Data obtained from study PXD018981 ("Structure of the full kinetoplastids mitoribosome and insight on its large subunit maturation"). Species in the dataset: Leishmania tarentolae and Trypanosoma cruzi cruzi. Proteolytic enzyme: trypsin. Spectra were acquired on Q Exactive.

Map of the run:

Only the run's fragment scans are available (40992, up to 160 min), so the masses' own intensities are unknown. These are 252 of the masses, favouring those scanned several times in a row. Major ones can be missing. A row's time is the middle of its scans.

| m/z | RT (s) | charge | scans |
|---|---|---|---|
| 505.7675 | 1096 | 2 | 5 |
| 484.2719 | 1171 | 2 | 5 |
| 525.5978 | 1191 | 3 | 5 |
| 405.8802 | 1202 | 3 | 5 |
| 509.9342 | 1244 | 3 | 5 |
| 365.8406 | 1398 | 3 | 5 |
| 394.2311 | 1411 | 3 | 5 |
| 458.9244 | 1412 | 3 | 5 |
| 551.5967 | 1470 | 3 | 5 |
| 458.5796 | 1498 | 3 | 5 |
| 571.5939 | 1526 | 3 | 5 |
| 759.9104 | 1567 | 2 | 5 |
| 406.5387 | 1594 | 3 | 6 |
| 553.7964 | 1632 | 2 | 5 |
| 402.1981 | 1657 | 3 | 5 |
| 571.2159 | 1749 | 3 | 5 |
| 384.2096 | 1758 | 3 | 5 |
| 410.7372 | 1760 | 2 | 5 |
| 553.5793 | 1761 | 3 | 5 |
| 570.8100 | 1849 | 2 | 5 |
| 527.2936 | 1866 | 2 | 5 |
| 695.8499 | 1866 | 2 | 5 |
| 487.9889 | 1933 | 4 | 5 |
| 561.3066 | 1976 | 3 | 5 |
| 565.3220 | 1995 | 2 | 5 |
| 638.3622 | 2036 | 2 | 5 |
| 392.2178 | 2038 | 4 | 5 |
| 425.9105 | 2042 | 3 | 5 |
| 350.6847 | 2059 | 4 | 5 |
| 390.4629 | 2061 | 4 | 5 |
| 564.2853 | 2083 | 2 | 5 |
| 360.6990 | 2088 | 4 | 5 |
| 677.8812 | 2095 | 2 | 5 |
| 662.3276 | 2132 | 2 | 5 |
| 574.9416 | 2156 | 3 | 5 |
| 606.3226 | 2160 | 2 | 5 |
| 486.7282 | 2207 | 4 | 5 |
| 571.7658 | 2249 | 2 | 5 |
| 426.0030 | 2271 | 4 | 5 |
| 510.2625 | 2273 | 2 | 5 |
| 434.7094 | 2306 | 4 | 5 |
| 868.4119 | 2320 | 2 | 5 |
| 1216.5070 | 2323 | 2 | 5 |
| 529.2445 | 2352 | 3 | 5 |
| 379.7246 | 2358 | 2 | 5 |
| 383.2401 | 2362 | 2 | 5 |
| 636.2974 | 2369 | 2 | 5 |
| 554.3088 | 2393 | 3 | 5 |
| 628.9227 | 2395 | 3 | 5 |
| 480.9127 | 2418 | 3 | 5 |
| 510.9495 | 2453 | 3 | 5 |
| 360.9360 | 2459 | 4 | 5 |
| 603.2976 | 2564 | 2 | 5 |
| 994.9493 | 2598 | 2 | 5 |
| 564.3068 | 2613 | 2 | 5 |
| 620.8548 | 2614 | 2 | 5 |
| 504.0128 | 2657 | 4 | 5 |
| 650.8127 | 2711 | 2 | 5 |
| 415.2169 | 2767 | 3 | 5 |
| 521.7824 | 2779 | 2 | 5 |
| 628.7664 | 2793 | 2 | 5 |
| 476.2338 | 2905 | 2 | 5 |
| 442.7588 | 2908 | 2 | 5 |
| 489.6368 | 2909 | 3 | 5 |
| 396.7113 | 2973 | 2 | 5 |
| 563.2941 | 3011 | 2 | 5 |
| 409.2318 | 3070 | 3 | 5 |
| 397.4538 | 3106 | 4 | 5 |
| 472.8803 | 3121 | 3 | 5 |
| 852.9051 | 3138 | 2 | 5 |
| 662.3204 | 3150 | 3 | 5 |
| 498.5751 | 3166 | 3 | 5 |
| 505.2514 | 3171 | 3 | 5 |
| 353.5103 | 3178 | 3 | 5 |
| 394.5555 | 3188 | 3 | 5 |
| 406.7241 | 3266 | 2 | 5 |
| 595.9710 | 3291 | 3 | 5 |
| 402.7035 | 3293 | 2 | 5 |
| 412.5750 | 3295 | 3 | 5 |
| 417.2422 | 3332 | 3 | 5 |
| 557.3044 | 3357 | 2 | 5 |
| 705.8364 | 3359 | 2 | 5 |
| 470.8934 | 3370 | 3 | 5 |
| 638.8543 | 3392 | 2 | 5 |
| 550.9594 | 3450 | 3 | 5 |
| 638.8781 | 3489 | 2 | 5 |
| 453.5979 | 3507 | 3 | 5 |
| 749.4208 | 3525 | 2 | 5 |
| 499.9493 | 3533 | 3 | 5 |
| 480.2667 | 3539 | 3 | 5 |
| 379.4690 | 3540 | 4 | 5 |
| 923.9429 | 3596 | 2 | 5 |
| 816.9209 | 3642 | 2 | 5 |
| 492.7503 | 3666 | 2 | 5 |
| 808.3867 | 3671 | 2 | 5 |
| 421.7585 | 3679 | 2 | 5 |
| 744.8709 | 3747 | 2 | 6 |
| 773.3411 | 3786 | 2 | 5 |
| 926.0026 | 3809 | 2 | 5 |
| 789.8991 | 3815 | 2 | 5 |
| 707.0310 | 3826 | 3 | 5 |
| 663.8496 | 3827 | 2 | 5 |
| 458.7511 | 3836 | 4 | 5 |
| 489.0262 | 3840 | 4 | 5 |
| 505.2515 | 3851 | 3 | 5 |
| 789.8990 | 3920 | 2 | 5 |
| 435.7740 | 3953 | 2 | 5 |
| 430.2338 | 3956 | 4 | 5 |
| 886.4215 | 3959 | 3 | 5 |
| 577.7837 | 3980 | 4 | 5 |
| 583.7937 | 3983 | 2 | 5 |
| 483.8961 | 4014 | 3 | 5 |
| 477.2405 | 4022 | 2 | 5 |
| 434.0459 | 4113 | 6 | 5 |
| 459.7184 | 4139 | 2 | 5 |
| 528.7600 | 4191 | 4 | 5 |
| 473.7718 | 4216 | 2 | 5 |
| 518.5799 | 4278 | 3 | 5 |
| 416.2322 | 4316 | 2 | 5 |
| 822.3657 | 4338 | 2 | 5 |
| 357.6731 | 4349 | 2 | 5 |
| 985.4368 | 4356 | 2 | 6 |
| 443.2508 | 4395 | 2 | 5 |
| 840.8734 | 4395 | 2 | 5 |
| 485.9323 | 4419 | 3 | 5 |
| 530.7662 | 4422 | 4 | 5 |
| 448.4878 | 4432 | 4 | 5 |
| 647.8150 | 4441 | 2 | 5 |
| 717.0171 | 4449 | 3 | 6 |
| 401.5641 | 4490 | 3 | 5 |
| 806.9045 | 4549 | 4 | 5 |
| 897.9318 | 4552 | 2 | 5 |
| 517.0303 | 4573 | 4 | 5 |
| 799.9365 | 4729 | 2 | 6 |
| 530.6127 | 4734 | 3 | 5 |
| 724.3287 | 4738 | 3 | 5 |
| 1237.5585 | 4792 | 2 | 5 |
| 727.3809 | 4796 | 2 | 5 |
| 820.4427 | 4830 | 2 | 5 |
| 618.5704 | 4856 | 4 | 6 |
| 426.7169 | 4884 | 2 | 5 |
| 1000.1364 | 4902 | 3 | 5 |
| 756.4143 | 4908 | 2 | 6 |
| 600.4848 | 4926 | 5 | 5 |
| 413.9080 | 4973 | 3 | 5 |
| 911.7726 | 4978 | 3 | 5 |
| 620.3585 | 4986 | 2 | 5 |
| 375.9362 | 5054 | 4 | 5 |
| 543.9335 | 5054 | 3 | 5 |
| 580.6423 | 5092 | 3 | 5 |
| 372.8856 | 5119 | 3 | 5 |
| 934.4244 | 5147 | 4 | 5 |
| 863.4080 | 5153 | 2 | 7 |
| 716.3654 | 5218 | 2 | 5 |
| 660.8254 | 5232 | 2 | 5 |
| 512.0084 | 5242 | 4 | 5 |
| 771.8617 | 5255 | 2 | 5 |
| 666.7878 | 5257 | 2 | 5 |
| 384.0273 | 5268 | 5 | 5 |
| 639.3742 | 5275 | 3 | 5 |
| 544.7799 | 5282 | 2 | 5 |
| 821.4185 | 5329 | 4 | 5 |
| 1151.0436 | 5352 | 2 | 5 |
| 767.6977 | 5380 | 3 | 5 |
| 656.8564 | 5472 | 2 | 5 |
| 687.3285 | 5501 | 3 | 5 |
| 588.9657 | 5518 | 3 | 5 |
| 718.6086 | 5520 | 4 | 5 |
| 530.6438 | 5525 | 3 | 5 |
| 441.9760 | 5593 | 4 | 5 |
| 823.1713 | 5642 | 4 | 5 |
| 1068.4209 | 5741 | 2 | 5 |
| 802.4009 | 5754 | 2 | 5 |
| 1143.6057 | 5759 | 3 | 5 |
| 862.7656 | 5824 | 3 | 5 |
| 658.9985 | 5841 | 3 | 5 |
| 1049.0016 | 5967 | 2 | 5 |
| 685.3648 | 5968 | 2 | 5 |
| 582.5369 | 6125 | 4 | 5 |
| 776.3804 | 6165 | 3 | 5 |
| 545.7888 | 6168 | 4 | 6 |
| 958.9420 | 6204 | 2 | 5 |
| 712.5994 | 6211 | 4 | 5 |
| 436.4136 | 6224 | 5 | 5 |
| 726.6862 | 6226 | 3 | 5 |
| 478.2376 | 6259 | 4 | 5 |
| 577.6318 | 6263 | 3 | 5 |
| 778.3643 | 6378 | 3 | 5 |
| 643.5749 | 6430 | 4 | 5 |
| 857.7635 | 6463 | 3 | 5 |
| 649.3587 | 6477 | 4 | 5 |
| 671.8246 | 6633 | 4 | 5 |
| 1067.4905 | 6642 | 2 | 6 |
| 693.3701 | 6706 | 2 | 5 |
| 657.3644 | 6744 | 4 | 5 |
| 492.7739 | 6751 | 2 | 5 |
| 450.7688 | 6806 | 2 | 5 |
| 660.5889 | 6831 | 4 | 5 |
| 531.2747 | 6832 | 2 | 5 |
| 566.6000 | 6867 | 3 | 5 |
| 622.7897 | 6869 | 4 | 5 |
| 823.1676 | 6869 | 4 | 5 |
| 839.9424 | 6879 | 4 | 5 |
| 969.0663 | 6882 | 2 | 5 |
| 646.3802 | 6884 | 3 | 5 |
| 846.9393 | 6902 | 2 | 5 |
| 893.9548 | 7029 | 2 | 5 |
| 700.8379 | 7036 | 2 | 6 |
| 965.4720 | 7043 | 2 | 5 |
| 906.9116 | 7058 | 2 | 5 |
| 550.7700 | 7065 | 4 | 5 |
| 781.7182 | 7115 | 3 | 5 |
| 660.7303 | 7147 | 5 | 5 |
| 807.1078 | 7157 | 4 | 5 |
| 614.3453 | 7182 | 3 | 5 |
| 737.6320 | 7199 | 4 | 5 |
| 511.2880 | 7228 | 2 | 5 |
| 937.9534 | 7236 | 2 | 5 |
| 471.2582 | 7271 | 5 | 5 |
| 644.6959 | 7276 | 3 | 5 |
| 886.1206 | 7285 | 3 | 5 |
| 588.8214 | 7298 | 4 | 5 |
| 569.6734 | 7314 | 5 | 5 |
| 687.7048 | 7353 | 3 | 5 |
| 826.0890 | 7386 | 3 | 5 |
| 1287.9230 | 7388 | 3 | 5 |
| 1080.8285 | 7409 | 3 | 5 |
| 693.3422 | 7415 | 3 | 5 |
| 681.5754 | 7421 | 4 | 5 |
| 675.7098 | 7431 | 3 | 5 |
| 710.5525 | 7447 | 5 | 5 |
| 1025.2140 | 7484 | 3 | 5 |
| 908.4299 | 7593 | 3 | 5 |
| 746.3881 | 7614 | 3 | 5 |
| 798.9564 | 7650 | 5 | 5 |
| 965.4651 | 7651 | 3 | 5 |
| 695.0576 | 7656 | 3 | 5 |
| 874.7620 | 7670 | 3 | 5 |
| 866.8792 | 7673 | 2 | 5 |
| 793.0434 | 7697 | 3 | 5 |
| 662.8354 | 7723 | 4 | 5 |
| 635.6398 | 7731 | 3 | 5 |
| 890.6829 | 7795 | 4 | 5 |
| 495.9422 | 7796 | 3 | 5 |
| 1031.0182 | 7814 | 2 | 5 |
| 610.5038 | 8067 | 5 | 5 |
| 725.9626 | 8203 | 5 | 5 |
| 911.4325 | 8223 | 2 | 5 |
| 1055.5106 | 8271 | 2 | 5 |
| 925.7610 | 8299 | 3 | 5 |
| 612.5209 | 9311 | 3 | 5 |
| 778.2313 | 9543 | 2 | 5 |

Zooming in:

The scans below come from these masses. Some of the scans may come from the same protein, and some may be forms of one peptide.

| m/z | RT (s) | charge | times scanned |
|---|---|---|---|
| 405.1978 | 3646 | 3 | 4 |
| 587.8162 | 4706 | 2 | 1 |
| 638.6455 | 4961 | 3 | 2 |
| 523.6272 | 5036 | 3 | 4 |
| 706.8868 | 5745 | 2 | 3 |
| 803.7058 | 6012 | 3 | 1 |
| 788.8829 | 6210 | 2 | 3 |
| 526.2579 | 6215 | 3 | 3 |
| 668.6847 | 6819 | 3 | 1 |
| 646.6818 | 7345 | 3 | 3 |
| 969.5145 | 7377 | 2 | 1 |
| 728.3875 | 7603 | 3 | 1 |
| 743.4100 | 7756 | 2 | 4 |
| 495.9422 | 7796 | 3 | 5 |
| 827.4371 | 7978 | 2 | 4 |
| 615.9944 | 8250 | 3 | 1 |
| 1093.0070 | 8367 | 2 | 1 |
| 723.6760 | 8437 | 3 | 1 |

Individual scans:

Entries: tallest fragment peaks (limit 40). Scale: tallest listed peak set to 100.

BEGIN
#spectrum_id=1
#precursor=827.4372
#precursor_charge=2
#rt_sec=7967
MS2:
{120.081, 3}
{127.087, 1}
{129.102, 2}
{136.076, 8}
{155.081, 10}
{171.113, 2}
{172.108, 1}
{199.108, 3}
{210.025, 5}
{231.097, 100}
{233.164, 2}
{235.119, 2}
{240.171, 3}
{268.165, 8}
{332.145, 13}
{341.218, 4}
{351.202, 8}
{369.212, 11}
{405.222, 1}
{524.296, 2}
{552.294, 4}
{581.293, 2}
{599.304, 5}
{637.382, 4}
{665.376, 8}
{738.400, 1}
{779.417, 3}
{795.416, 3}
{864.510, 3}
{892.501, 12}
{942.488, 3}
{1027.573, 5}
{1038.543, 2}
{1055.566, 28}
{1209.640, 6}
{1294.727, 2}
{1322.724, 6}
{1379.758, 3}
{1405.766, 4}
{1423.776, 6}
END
Peaks accounted for: [(231.097, "y2"), (1055.566, "b9"), (332.145, "y3"), (892.501, "b8"), (369.212, "PGLT internal"), (155.081, "GP internal"), (268.165, "IGP internal"), (136.076, "immonium Y"), (665.376, "b6"), (1322.724, "b12"), (1209.640, "b11"), (1423.776, "b13"), (599.304, "y6"), (1027.573, "a9"), (1405.766, "b13-18"), (637.382, "a6"), (341.218, "INL internal"), (552.294, "b5"), (779.417, "b7"), (199.108, "TP internal"), (120.081, "immonium F"), (864.510, "a8"), (171.113, "IG internal"), (1294.727, "a12"), (233.164, "a2"), (524.296, "a5"), (581.293, "y6-18"), (235.119, "PH internal"), (1038.543, "b9-17"), (405.222, "IGPH internal"), (127.087, "GP-28 internal")]
Leading candidate: FIGPHINLYPGLTPD [firm, 99%]
Source protein: Uncharacterized protein (LtaPh_0302100, A0A640K950)

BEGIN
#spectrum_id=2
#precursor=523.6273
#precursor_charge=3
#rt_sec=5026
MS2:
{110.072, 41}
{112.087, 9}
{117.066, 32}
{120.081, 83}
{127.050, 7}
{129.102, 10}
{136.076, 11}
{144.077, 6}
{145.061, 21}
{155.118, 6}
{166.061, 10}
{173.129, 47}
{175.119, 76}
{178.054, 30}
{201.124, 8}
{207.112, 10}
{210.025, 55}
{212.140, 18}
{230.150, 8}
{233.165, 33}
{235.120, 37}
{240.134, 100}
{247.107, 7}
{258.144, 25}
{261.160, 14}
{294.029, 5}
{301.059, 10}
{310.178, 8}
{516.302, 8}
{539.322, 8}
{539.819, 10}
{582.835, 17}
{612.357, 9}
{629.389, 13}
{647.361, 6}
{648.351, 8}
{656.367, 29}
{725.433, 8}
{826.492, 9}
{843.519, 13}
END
Peaks accounted for: [(240.134, "b3-18"), (120.081, "immonium F"), (175.119, "y1"), (173.129, "SI-28 internal"), (110.072, "immonium H"), (235.120, "PH internal"), (233.165, "IF-28 internal"), (117.066, "a2"), (656.367, "y11^2+"), (258.144, "b3"), (145.061, "b2"), (582.835, "y10^2+"), (261.160, "IF internal"), (843.519, "y7"), (629.389, "y5"), (539.819, "y9^2+ isotope"), (826.492, "y7-17"), (612.357, "y5-17"), (112.087, "immonium R-17"), (539.322, "y9^2+"), (201.124, "SI internal"), (230.150, "a3"), (725.433, "y6-17"), (516.302, "y4"), (127.050, "b2-18"), (647.361, "y11-18^2+")]
Leading candidate: GSIFSPHTILQGRR [firm, 99%]
Source protein: Uncharacterized protein (LtaPh_0302100, A0A640K950)

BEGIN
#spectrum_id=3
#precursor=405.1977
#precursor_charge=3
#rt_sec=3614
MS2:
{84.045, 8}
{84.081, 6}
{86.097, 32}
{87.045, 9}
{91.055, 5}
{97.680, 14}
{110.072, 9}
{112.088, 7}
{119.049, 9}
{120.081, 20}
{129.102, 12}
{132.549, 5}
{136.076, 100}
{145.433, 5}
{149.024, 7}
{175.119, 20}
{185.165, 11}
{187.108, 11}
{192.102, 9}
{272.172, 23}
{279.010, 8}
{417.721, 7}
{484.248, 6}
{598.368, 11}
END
Peaks accounted for: none
Leading candidate: no reliable match

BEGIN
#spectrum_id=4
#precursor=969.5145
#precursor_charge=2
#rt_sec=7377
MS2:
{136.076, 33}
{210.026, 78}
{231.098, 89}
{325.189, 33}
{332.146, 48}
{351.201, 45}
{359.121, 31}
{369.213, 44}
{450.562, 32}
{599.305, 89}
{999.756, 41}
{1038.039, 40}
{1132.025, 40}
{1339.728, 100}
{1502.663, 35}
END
Relative to scan 1, the neutral mass is about 284.15 Da heavier. Recurring here: that scan's y2, y3 and y6. Shifted by that mass: scan 1's b9 to 1339.728 (b12 here).
Peaks accounted for: [(1339.728, "b12"), (231.098, "y2"), (599.305, "y6"), (332.146, "y3"), (369.213, "PGLT internal"), (136.076, "immonium Y")]
Leading candidate: AGRFIGPHINLYPGLTPD [tentative, 60%]; alternatively something unlisted [tentative, 40%]
Source protein: Uncharacterized protein (LtaPh_0302100, A0A640K950), if the peptide is right

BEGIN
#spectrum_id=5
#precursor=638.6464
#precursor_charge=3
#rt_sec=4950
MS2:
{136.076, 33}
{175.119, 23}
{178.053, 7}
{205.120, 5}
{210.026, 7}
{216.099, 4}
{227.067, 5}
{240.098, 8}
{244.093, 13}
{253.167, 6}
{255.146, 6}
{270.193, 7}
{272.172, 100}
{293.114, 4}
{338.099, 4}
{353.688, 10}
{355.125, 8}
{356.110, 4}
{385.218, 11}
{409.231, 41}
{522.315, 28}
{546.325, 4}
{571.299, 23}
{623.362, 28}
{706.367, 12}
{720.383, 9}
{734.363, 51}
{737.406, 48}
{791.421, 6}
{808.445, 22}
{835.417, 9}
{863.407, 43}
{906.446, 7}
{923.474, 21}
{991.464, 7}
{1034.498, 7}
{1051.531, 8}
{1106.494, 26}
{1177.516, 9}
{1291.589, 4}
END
Peaks accounted for: [(272.172, "y2"), (734.363, "b5"), (737.406, "y6"), (863.407, "b6"), (409.231, "y3"), (136.076, "immonium Y"), (522.315, "y4"), (623.362, "y5"), (1106.494, "b8"), (175.119, "y1"), (571.299, "b4"), (808.445, "y7"), (923.474, "y8"), (244.093, "QD internal"), (706.367, "a5"), (385.218, "b3"), (720.383, "y6-17"), (835.417, "a6"), (1051.531, "y9"), (991.464, "b7"), (1034.498, "y9-17"), (906.446, "y8-17"), (270.193, "b2"), (255.146, "y2-17"), (791.421, "y7-17"), (253.167, "b2-17"), (205.120, "y3^2+"), (293.114, "YE internal"), (216.099, "NT internal")]
Leading candidate: LRDWYEQDANTLHPR [good, 90%]
Source protein: Uncharacterized protein (LtaPh_0305800, A0A640K7D3)

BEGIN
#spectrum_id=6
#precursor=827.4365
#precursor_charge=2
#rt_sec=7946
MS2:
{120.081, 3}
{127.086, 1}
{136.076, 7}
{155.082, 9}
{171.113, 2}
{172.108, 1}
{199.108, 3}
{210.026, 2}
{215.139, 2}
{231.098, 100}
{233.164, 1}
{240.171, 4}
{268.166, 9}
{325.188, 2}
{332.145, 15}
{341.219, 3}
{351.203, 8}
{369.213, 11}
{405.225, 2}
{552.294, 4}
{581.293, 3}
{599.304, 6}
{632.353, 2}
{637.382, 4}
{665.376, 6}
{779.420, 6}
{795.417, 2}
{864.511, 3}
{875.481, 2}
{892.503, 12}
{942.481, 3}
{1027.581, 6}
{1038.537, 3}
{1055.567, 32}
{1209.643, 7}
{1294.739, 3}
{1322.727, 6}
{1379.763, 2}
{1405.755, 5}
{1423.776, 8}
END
Same precursor as scan 1 and at about the same time. Recurring here: that scan's b8, b9, b11, b12, b13, y2, y3 and y6.
Peaks accounted for: [(231.098, "y2"), (1055.567, "b9"), (332.145, "y3"), (892.503, "b8"), (369.213, "PGLT internal"), (155.082, "GP internal"), (268.166, "IGP internal"), (1423.776, "b13"), (136.076, "immonium Y"), (1209.643, "b11"), (1322.727, "b12"), (665.376, "b6"), (599.304, "y6"), (779.420, "b7"), (1405.755, "b13-18"), (552.294, "b5"), (637.382, "a6"), (199.108, "TP internal"), (581.293, "y6-18"), (864.511, "a8"), (120.081, "immonium F"), (1294.739, "a12"), (1038.537, "b9-17"), (341.219, "INL internal"), (405.225, "IGPH internal"), (171.113, "IG internal"), (215.139, "LT internal"), (875.481, "b8-17"), (233.164, "a2"), (127.086, "GP-28 internal")]
Leading candidate: FIGPHINLYPGLTPD [firm, 99%]
Source protein: Uncharacterized protein (LtaPh_0302100, A0A640K950)

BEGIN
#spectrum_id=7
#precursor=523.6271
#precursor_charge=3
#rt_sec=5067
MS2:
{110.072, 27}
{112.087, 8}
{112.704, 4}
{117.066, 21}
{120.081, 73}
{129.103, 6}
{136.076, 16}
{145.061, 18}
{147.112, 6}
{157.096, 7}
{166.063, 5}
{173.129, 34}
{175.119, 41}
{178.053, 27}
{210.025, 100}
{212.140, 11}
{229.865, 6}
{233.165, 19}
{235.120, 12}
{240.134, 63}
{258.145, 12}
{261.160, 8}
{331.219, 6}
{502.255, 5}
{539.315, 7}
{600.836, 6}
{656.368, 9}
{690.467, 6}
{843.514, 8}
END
The same precursor as scan 2. Shared peaks include scan 2's b2, b3, y1, y7, y9^2+ and y11^2+.
Peaks accounted for: [(120.081, "immonium F"), (240.134, "b3-18"), (175.119, "y1"), (110.072, "immonium H"), (117.066, "a2"), (233.165, "IF-28 internal"), (145.061, "b2"), (235.120, "PH internal"), (258.145, "b3"), (656.368, "y11^2+"), (843.514, "y7"), (112.087, "immonium R-17"), (261.160, "IF internal"), (539.315, "y9^2+"), (331.219, "y2")]
Leading candidate: GSIFSPHTILQGRR [good, 90%]
Source protein: Uncharacterized protein (LtaPh_0302100, A0A640K950)

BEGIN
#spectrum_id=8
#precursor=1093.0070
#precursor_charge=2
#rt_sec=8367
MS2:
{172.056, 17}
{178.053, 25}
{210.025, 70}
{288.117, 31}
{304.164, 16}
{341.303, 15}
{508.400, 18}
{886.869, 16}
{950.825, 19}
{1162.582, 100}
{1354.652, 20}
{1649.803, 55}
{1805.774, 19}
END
Peaks accounted for: [(1162.582, "y9"), (1649.803, "y13"), (288.117, "b3"), (304.164, "y2")]
Leading candidate: SEAM(+15.99)TPWGFPPLFQFEER [tentative, 60%]; alternatively something unlisted [tentative, 40%]
Source protein: Uncharacterized protein (LtaPh_0302100, A0A640K950), if the peptide is right

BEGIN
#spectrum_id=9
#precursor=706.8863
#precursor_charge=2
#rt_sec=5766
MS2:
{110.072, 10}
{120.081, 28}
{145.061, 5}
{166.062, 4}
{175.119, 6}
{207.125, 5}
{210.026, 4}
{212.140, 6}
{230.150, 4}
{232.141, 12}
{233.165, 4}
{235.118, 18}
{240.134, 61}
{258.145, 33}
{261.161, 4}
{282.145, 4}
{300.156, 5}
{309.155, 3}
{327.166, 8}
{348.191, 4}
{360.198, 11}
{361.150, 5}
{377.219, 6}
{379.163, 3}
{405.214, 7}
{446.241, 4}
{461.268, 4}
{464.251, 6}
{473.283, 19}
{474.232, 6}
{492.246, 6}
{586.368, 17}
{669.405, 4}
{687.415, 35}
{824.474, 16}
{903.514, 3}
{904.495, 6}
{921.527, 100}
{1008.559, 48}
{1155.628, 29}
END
Compared with scan 7, this peptide measures about 156.10 Da lighter. Recurring here: that scan's b2, b3 and y1. Shifted by that mass, divided by the ion's charge: that scan's y7 to 687.415 (y6 here), y9^2+ to 461.268 (y8^2+ here).
Peaks accounted for: [(921.527, "y8"), (240.134, "b3-18"), (1008.559, "y9"), (687.415, "y6"), (258.145, "b3"), (1155.628, "y10"), (120.081, "immonium F"), (473.283, "y4"), (235.118, "PH internal"), (586.368, "y5"), (824.474, "y7"), (232.141, "y2"), (360.198, "y3"), (110.072, "immonium H"), (405.214, "b4"), (492.246, "b5"), (464.251, "a5"), (474.232, "b5-18"), (904.495, "y8-17"), (377.219, "a4"), (175.119, "y1"), (145.061, "b2"), (207.125, "PH-28 internal"), (230.150, "a3"), (233.165, "IF-28 internal"), (261.161, "IF internal"), (348.191, "SIF internal"), (669.405, "y6-18"), (461.268, "y8^2+"), (903.514, "y8-18")]
Leading candidate: GSIFSPHTILQGR [firm, 99%]
Source protein: Uncharacterized protein (LtaPh_0302100, A0A640K950)

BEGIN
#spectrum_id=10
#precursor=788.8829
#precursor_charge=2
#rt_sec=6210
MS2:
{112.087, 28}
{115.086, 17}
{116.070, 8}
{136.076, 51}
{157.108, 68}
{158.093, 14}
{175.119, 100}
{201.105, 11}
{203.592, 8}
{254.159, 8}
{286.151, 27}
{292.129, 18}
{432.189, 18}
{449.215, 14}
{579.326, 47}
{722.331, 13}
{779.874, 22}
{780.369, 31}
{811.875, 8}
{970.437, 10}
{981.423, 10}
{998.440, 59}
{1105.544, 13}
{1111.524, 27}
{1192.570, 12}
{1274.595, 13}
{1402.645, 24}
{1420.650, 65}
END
Peaks accounted for: [(175.119, "y1"), (157.108, "y1-18"), (1420.650, "y11"), (998.440, "b8"), (136.076, "immonium Y"), (579.326, "y4"), (780.369, "p-17^2+"), (112.087, "immonium R-17"), (1111.524, "b9"), (286.151, "y2-17"), (1402.645, "b11"), (779.874, "p-18^2+"), (292.129, "YQ internal"), (449.215, "y3-17"), (158.093, "y1-17"), (722.331, "b6"), (1105.544, "y8"), (1274.595, "b10"), (1192.570, "y9"), (981.423, "b8-17"), (254.159, "b2")]
Leading candidate: RPMSSYFELYQR [good, 95%]
Source protein: Uncharacterized protein (LtaPh_0302100, A0A640K950)

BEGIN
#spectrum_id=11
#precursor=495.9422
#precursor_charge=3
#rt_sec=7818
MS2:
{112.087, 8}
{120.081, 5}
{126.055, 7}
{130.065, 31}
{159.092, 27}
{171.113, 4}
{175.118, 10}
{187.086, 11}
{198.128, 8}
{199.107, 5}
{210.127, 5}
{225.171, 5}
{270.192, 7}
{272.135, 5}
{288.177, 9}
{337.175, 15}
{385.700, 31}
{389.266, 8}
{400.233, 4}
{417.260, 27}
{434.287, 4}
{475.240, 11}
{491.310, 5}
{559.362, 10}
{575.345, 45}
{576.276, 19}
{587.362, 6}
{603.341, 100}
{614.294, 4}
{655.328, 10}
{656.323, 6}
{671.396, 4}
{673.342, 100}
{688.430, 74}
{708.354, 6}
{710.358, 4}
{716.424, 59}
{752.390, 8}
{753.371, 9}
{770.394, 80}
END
Peaks accounted for: [(603.341, "b4"), (673.342, "y5"), (770.394, "y6"), (688.430, "a5"), (716.424, "b5"), (575.345, "a4"), (385.700, "y6^2+"), (159.092, "immonium W"), (417.260, "b3"), (337.175, "y5^2+"), (475.240, "y3"), (175.118, "y1"), (655.328, "y5-18"), (753.371, "y6-17"), (752.390, "y6-18"), (112.087, "immonium R-17"), (389.266, "a3"), (270.192, "b2"), (120.081, "immonium F"), (272.135, "y2-17"), (199.107, "PT internal"), (400.233, "b3-17"), (171.113, "PT-28 internal")]
Leading candidate: RIFWIPPTWNR [firm, 99%]
Source protein: Uncharacterized protein (LtaPh_0302100, A0A640K950)

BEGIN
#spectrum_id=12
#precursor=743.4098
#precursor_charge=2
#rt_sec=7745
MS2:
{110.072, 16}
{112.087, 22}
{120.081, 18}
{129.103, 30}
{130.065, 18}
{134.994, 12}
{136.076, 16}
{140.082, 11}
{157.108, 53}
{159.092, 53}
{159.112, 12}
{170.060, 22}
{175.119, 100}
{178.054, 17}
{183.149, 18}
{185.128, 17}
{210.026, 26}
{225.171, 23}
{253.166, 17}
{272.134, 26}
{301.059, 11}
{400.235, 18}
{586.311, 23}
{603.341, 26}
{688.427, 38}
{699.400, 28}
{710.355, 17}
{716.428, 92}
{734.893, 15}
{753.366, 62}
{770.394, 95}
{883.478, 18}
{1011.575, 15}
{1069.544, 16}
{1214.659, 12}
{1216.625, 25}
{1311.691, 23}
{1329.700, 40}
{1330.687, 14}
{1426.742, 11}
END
The same neutral mass as scan 11, in a different charge state. Recurring here: that scan's b4, b5, y1 and y6.
Peaks accounted for: [(175.119, "y1"), (770.394, "y6"), (716.428, "b5"), (753.366, "y6-17"), (157.108, "y1-18"), (159.092, "immonium W"), (1329.700, "y10"), (688.427, "a5"), (699.400, "b5-17"), (272.134, "y2-17"), (603.341, "b4"), (1216.625, "y9"), (1311.691, "b10"), (586.311, "b4-17"), (112.087, "immonium R-17"), (120.081, "immonium F"), (400.235, "b3-17"), (883.478, "y7"), (253.166, "b2-17"), (1069.544, "y8"), (1011.575, "b8"), (734.893, "p-17^2+")]
Leading candidate: RIFWIPPTWNR [firm, 99%]
Source protein: Uncharacterized protein (LtaPh_0302100, A0A640K950)

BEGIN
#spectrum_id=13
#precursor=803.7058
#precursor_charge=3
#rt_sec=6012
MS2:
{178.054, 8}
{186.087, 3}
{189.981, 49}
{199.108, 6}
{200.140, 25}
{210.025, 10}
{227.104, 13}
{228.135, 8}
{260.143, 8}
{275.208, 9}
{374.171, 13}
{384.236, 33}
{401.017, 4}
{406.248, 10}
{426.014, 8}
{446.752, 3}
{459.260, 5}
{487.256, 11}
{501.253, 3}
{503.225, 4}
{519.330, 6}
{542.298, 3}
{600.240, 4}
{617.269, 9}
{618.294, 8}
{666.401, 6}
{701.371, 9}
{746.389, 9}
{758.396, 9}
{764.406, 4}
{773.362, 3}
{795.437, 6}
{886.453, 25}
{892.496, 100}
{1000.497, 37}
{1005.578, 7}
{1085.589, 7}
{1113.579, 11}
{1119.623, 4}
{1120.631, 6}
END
Peaks accounted for: none
Leading candidate: no confident match

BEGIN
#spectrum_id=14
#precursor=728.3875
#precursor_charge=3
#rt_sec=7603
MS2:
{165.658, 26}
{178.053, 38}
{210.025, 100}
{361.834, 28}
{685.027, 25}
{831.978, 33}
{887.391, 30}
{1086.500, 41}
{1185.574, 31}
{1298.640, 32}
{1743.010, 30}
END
Peaks accounted for: [(1086.500, "y9"), (1298.640, "y11"), (1185.574, "y10"), (887.391, "y7")]
Leading candidate: KIDTLNSLLVAQMHEDLSR [tentative, 60%]; alternatively something unlisted [tentative, 40%]
Source protein: SET domain-containing protein (LtaPh_2200400, A0A640KHD7), if the peptide is right

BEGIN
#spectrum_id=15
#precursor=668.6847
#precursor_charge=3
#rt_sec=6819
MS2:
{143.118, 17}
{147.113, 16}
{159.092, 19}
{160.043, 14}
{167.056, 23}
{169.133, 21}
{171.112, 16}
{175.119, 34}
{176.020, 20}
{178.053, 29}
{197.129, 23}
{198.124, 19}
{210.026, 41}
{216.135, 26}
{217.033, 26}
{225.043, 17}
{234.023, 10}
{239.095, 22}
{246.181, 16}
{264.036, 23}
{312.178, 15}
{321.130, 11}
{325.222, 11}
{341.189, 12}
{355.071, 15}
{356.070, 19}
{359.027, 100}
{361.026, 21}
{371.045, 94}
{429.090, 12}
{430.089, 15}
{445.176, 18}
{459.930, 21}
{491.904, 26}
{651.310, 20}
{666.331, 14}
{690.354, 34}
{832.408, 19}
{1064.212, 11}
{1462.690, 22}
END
Peaks accounted for: none
Leading candidate: no confident match

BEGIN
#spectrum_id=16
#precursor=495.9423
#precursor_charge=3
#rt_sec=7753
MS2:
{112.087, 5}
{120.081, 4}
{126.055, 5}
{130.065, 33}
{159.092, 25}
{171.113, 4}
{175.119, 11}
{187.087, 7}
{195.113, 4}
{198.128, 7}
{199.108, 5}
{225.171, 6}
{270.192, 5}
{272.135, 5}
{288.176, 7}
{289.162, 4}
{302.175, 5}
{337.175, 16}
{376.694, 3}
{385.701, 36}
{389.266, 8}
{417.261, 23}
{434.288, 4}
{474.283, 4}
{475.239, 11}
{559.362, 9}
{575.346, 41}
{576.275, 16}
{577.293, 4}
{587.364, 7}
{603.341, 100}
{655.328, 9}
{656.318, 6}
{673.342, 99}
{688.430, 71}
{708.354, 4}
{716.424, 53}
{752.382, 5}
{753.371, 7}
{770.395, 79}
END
Same neutral mass as scan 12, at another charge and at about the same time. Recurring here: scan 12's b4, b5, y1 and y6.
Peaks accounted for: [(603.341, "b4"), (673.342, "y5"), (770.395, "y6"), (688.430, "a5"), (716.424, "b5"), (575.346, "a4"), (385.701, "y6^2+"), (159.092, "immonium W"), (417.261, "b3"), (337.175, "y5^2+"), (175.119, "y1"), (475.239, "y3"), (655.328, "y5-18"), (389.266, "a3"), (753.371, "y6-17"), (656.318, "y5-17"), (752.382, "y6-18"), (270.192, "b2"), (199.108, "PT internal"), (112.087, "immonium R-17"), (272.135, "y2-17"), (302.175, "b4^2+"), (120.081, "immonium F"), (195.113, "PP internal"), (289.162, "y2"), (171.113, "PT-28 internal"), (376.694, "y6-18^2+")]
Leading candidate: RIFWIPPTWNR [firm, 99%]
Source protein: Uncharacterized protein (LtaPh_0302100, A0A640K950)

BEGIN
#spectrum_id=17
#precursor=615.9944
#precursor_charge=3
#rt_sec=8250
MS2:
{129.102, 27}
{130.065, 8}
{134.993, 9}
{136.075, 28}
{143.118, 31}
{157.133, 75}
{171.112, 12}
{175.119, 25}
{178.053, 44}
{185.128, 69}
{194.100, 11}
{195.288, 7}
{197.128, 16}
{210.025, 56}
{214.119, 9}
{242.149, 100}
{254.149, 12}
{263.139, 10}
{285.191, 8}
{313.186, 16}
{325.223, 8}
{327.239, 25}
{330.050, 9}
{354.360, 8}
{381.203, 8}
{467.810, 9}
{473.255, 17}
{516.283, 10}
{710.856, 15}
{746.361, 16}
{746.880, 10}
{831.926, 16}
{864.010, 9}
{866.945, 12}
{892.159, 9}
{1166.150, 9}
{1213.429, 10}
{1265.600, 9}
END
Peaks accounted for: [(242.149, "b3"), (157.133, "a2"), (185.128, "b2"), (175.119, "y1"), (313.186, "AGLA internal"), (710.856, "y13^2+"), (866.945, "y17^2+"), (214.119, "AAA internal")]
Leading candidate: LAGLAAAADVMREMGLTR [good, 90%]
Source protein: Uncharacterized protein (LtaPh_0302100, A0A640K950)

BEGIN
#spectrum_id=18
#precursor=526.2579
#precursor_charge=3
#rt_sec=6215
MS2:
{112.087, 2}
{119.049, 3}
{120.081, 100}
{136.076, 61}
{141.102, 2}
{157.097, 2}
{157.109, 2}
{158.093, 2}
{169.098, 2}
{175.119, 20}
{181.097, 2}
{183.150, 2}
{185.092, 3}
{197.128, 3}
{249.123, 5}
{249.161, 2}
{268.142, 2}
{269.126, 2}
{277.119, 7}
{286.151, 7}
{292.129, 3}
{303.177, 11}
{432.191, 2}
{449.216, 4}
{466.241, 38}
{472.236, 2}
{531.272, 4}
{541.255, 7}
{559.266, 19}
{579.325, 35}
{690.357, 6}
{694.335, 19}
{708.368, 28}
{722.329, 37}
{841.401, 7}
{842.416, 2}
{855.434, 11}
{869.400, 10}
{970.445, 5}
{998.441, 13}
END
Same neutral mass as scan 10, in a different charge state and at about the same time. The peaks in common include scan 10's b6, b8, y1 and y4.
Peaks accounted for: [(120.081, "immonium F"), (136.076, "immonium Y"), (466.241, "y3"), (722.329, "b6"), (579.325, "y4"), (708.368, "y5"), (175.119, "y1"), (694.335, "a6"), (559.266, "b5"), (998.441, "b8"), (855.434, "y6"), (303.177, "y2"), (869.400, "b7"), (286.151, "y2-17"), (541.255, "b5-18"), (277.119, "FE internal"), (841.401, "a7"), (690.357, "y5-18"), (249.123, "FE-28 internal"), (970.445, "a8"), (531.272, "a5"), (449.216, "y3-17"), (292.129, "YQ internal"), (158.093, "y1-17"), (157.109, "y1-18"), (472.236, "b4"), (112.087, "immonium R-17")]
Leading candidate: RPMSSYFELYQR [fair, 75%]; alternatively RPM(+15.99)ASYFELYQR [speculative, 25%]
Another sequence also explains some of the peaks.
Source protein: Uncharacterized protein (LtaPh_0302100, A0A640K950), if the peptide is right

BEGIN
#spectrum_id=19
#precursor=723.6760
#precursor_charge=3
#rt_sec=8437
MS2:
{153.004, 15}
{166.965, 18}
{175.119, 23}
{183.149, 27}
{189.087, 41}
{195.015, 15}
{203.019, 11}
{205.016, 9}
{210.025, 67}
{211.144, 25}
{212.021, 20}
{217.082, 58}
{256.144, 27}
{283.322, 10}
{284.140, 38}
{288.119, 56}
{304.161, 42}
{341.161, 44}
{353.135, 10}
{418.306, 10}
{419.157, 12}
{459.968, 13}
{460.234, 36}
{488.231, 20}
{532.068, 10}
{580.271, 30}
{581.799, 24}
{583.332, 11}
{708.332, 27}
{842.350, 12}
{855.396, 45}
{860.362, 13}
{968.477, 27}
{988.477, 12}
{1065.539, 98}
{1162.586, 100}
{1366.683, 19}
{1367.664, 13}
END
Peaks accounted for: [(1162.586, "y9"), (1065.539, "y8"), (217.082, "b2"), (288.119, "b3"), (855.396, "y6"), (341.161, "PWG internal"), (304.161, "y2"), (189.087, "a2"), (284.140, "PW internal"), (580.271, "y4"), (183.149, "PL-28 internal"), (968.477, "y7"), (256.144, "PW-28 internal"), (708.332, "y5"), (211.144, "PL internal"), (581.799, "y9^2+"), (175.119, "y1"), (488.231, "PWGF internal"), (1366.683, "y11"), (860.362, "b8"), (842.350, "b8-18"), (419.157, "b4")]
Leading candidate: SEAMTPWGFPPLFQFEER [firm, 99%]
Source protein: Uncharacterized protein (LtaPh_0302100, A0A640K950)

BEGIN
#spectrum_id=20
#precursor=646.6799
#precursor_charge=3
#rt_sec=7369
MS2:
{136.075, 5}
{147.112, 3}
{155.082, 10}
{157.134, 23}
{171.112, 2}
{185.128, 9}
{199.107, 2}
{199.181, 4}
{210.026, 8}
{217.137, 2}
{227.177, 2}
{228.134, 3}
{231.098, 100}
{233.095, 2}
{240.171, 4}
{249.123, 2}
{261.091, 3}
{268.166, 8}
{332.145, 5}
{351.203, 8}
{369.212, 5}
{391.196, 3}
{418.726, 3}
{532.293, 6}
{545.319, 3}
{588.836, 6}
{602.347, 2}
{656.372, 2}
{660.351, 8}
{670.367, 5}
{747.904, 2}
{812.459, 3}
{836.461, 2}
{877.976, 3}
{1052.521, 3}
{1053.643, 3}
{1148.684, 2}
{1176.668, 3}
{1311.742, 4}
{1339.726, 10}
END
Relative to scan 1, this peptide measures about 284.16 Da heavier. The peaks in common include scan 1's y2 and y3. Moved by the same mass: that scan's b5 to 836.461 (b8 here), b8 to 1176.668 (b11 here), b9 to 1339.726 (b12 here).
Peaks accounted for: [(231.098, "y2"), (1339.726, "b12"), (155.082, "GP internal"), (268.166, "IGP internal"), (532.293, "b10^2+"), (588.836, "b11^2+"), (136.075, "immonium Y"), (369.212, "PGLT internal"), (332.145, "y3"), (670.367, "b12^2+"), (1176.668, "b11"), (228.134, "IN internal"), (391.196, "NLY internal"), (545.319, "b5"), (418.726, "b8^2+"), (199.107, "TP internal"), (602.347, "b6"), (836.461, "b8"), (171.112, "IG internal")]
Leading candidate: AGRFIGPHINLYPGLTPD [good, 90%]
Source protein: Uncharacterized protein (LtaPh_0302100, A0A640K950)

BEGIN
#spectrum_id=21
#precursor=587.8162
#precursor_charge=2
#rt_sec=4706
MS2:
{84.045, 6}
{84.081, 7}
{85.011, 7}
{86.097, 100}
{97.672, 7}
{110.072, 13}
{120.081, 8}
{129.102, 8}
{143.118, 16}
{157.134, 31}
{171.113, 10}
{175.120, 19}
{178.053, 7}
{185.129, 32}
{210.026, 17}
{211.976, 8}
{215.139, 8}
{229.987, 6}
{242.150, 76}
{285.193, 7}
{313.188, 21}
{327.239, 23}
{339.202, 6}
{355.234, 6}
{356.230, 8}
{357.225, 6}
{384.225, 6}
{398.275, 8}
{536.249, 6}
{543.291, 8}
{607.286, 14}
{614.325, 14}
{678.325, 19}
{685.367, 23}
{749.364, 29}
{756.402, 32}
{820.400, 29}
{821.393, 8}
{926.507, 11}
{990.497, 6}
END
Against scan 17, the neutral mass is about 671.34 Da lighter. The peaks in common include scan 17's b2, b3 and y1.
Peaks accounted for: [(86.097, "immonium L/I"), (242.150, "b3"), (756.402, "y8-64"), (185.129, "b2"), (157.134, "a2"), (820.400, "y8"), (749.364, "y7"), (685.367, "y7-64"), (327.239, "a4"), (313.188, "AGLA internal"), (678.325, "y6"), (175.120, "y1"), (143.118, "GL-28 internal"), (614.325, "y6-64"), (607.286, "y5"), (926.507, "y10-64"), (171.113, "GL internal"), (543.291, "y5-64"), (355.234, "b4"), (990.497, "y10"), (536.249, "y4"), (357.225, "y3-64")]
Leading candidate: LAGLAAAADVM(+15.99)R [firm, 99%]
Source protein: Uncharacterized protein (LtaPh_0302100, A0A640K950)

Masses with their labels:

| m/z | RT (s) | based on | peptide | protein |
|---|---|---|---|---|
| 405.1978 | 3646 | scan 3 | unknown | - |
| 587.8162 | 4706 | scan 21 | LAGLAAAADVM(+15.99)R | Uncharacterized protein (A0A640K950) |
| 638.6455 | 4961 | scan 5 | LRDWYEQDANTLHPR | Uncharacterized protein (A0A640K7D3) |
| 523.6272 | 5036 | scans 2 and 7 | GSIFSPHTILQGRR | Uncharacterized protein (A0A640K950) |
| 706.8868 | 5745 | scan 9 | GSIFSPHTILQGR | Uncharacterized protein (A0A640K950) |
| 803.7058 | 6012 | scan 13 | unknown | - |
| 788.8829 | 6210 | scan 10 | RPMSSYFELYQR | Uncharacterized protein (A0A640K950) |
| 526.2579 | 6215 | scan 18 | RPMSSYFELYQR (uncertain) | Uncharacterized protein (A0A640K950), if the peptide is right |
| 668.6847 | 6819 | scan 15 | unknown | - |
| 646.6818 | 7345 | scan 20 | AGRFIGPHINLYPGLTPD | Uncharacterized protein (A0A640K950) |
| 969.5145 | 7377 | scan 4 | AGRFIGPHINLYPGLTPD (uncertain) | Uncharacterized protein (A0A640K950), if the peptide is right |
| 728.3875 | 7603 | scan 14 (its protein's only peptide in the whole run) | KIDTLNSLLVAQMHEDLSR (uncertain) | SET domain-containing protein (A0A640KHD7), if the peptide is right (rests on one peptide) |
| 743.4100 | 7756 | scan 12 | RIFWIPPTWNR | Uncharacterized protein (A0A640K950) |
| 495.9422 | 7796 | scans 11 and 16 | RIFWIPPTWNR | Uncharacterized protein (A0A640K950) |
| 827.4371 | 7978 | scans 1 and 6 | FIGPHINLYPGLTPD | Uncharacterized protein (A0A640K950) |
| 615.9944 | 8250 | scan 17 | LAGLAAAADVMREMGLTR | Uncharacterized protein (A0A640K950) |
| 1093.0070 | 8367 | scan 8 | SEAM(+15.99)TPWGFPPLFQFEER (uncertain) | Uncharacterized protein (A0A640K950), if the peptide is right |
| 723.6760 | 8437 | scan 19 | SEAMTPWGFPPLFQFEER | Uncharacterized protein (A0A640K950) |

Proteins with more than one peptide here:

- Scans 1, 2, 6, 7, 9, 10, 11, 12, 16, 17, 19, 20 and 21: 9 peptides of Uncharacterized protein (LtaPh_0302100, A0A640K950). These scans cover residues 370-399, 404-421 and 445-486 of its 486 residues. Scans 4, 8 and 18 may belong here too.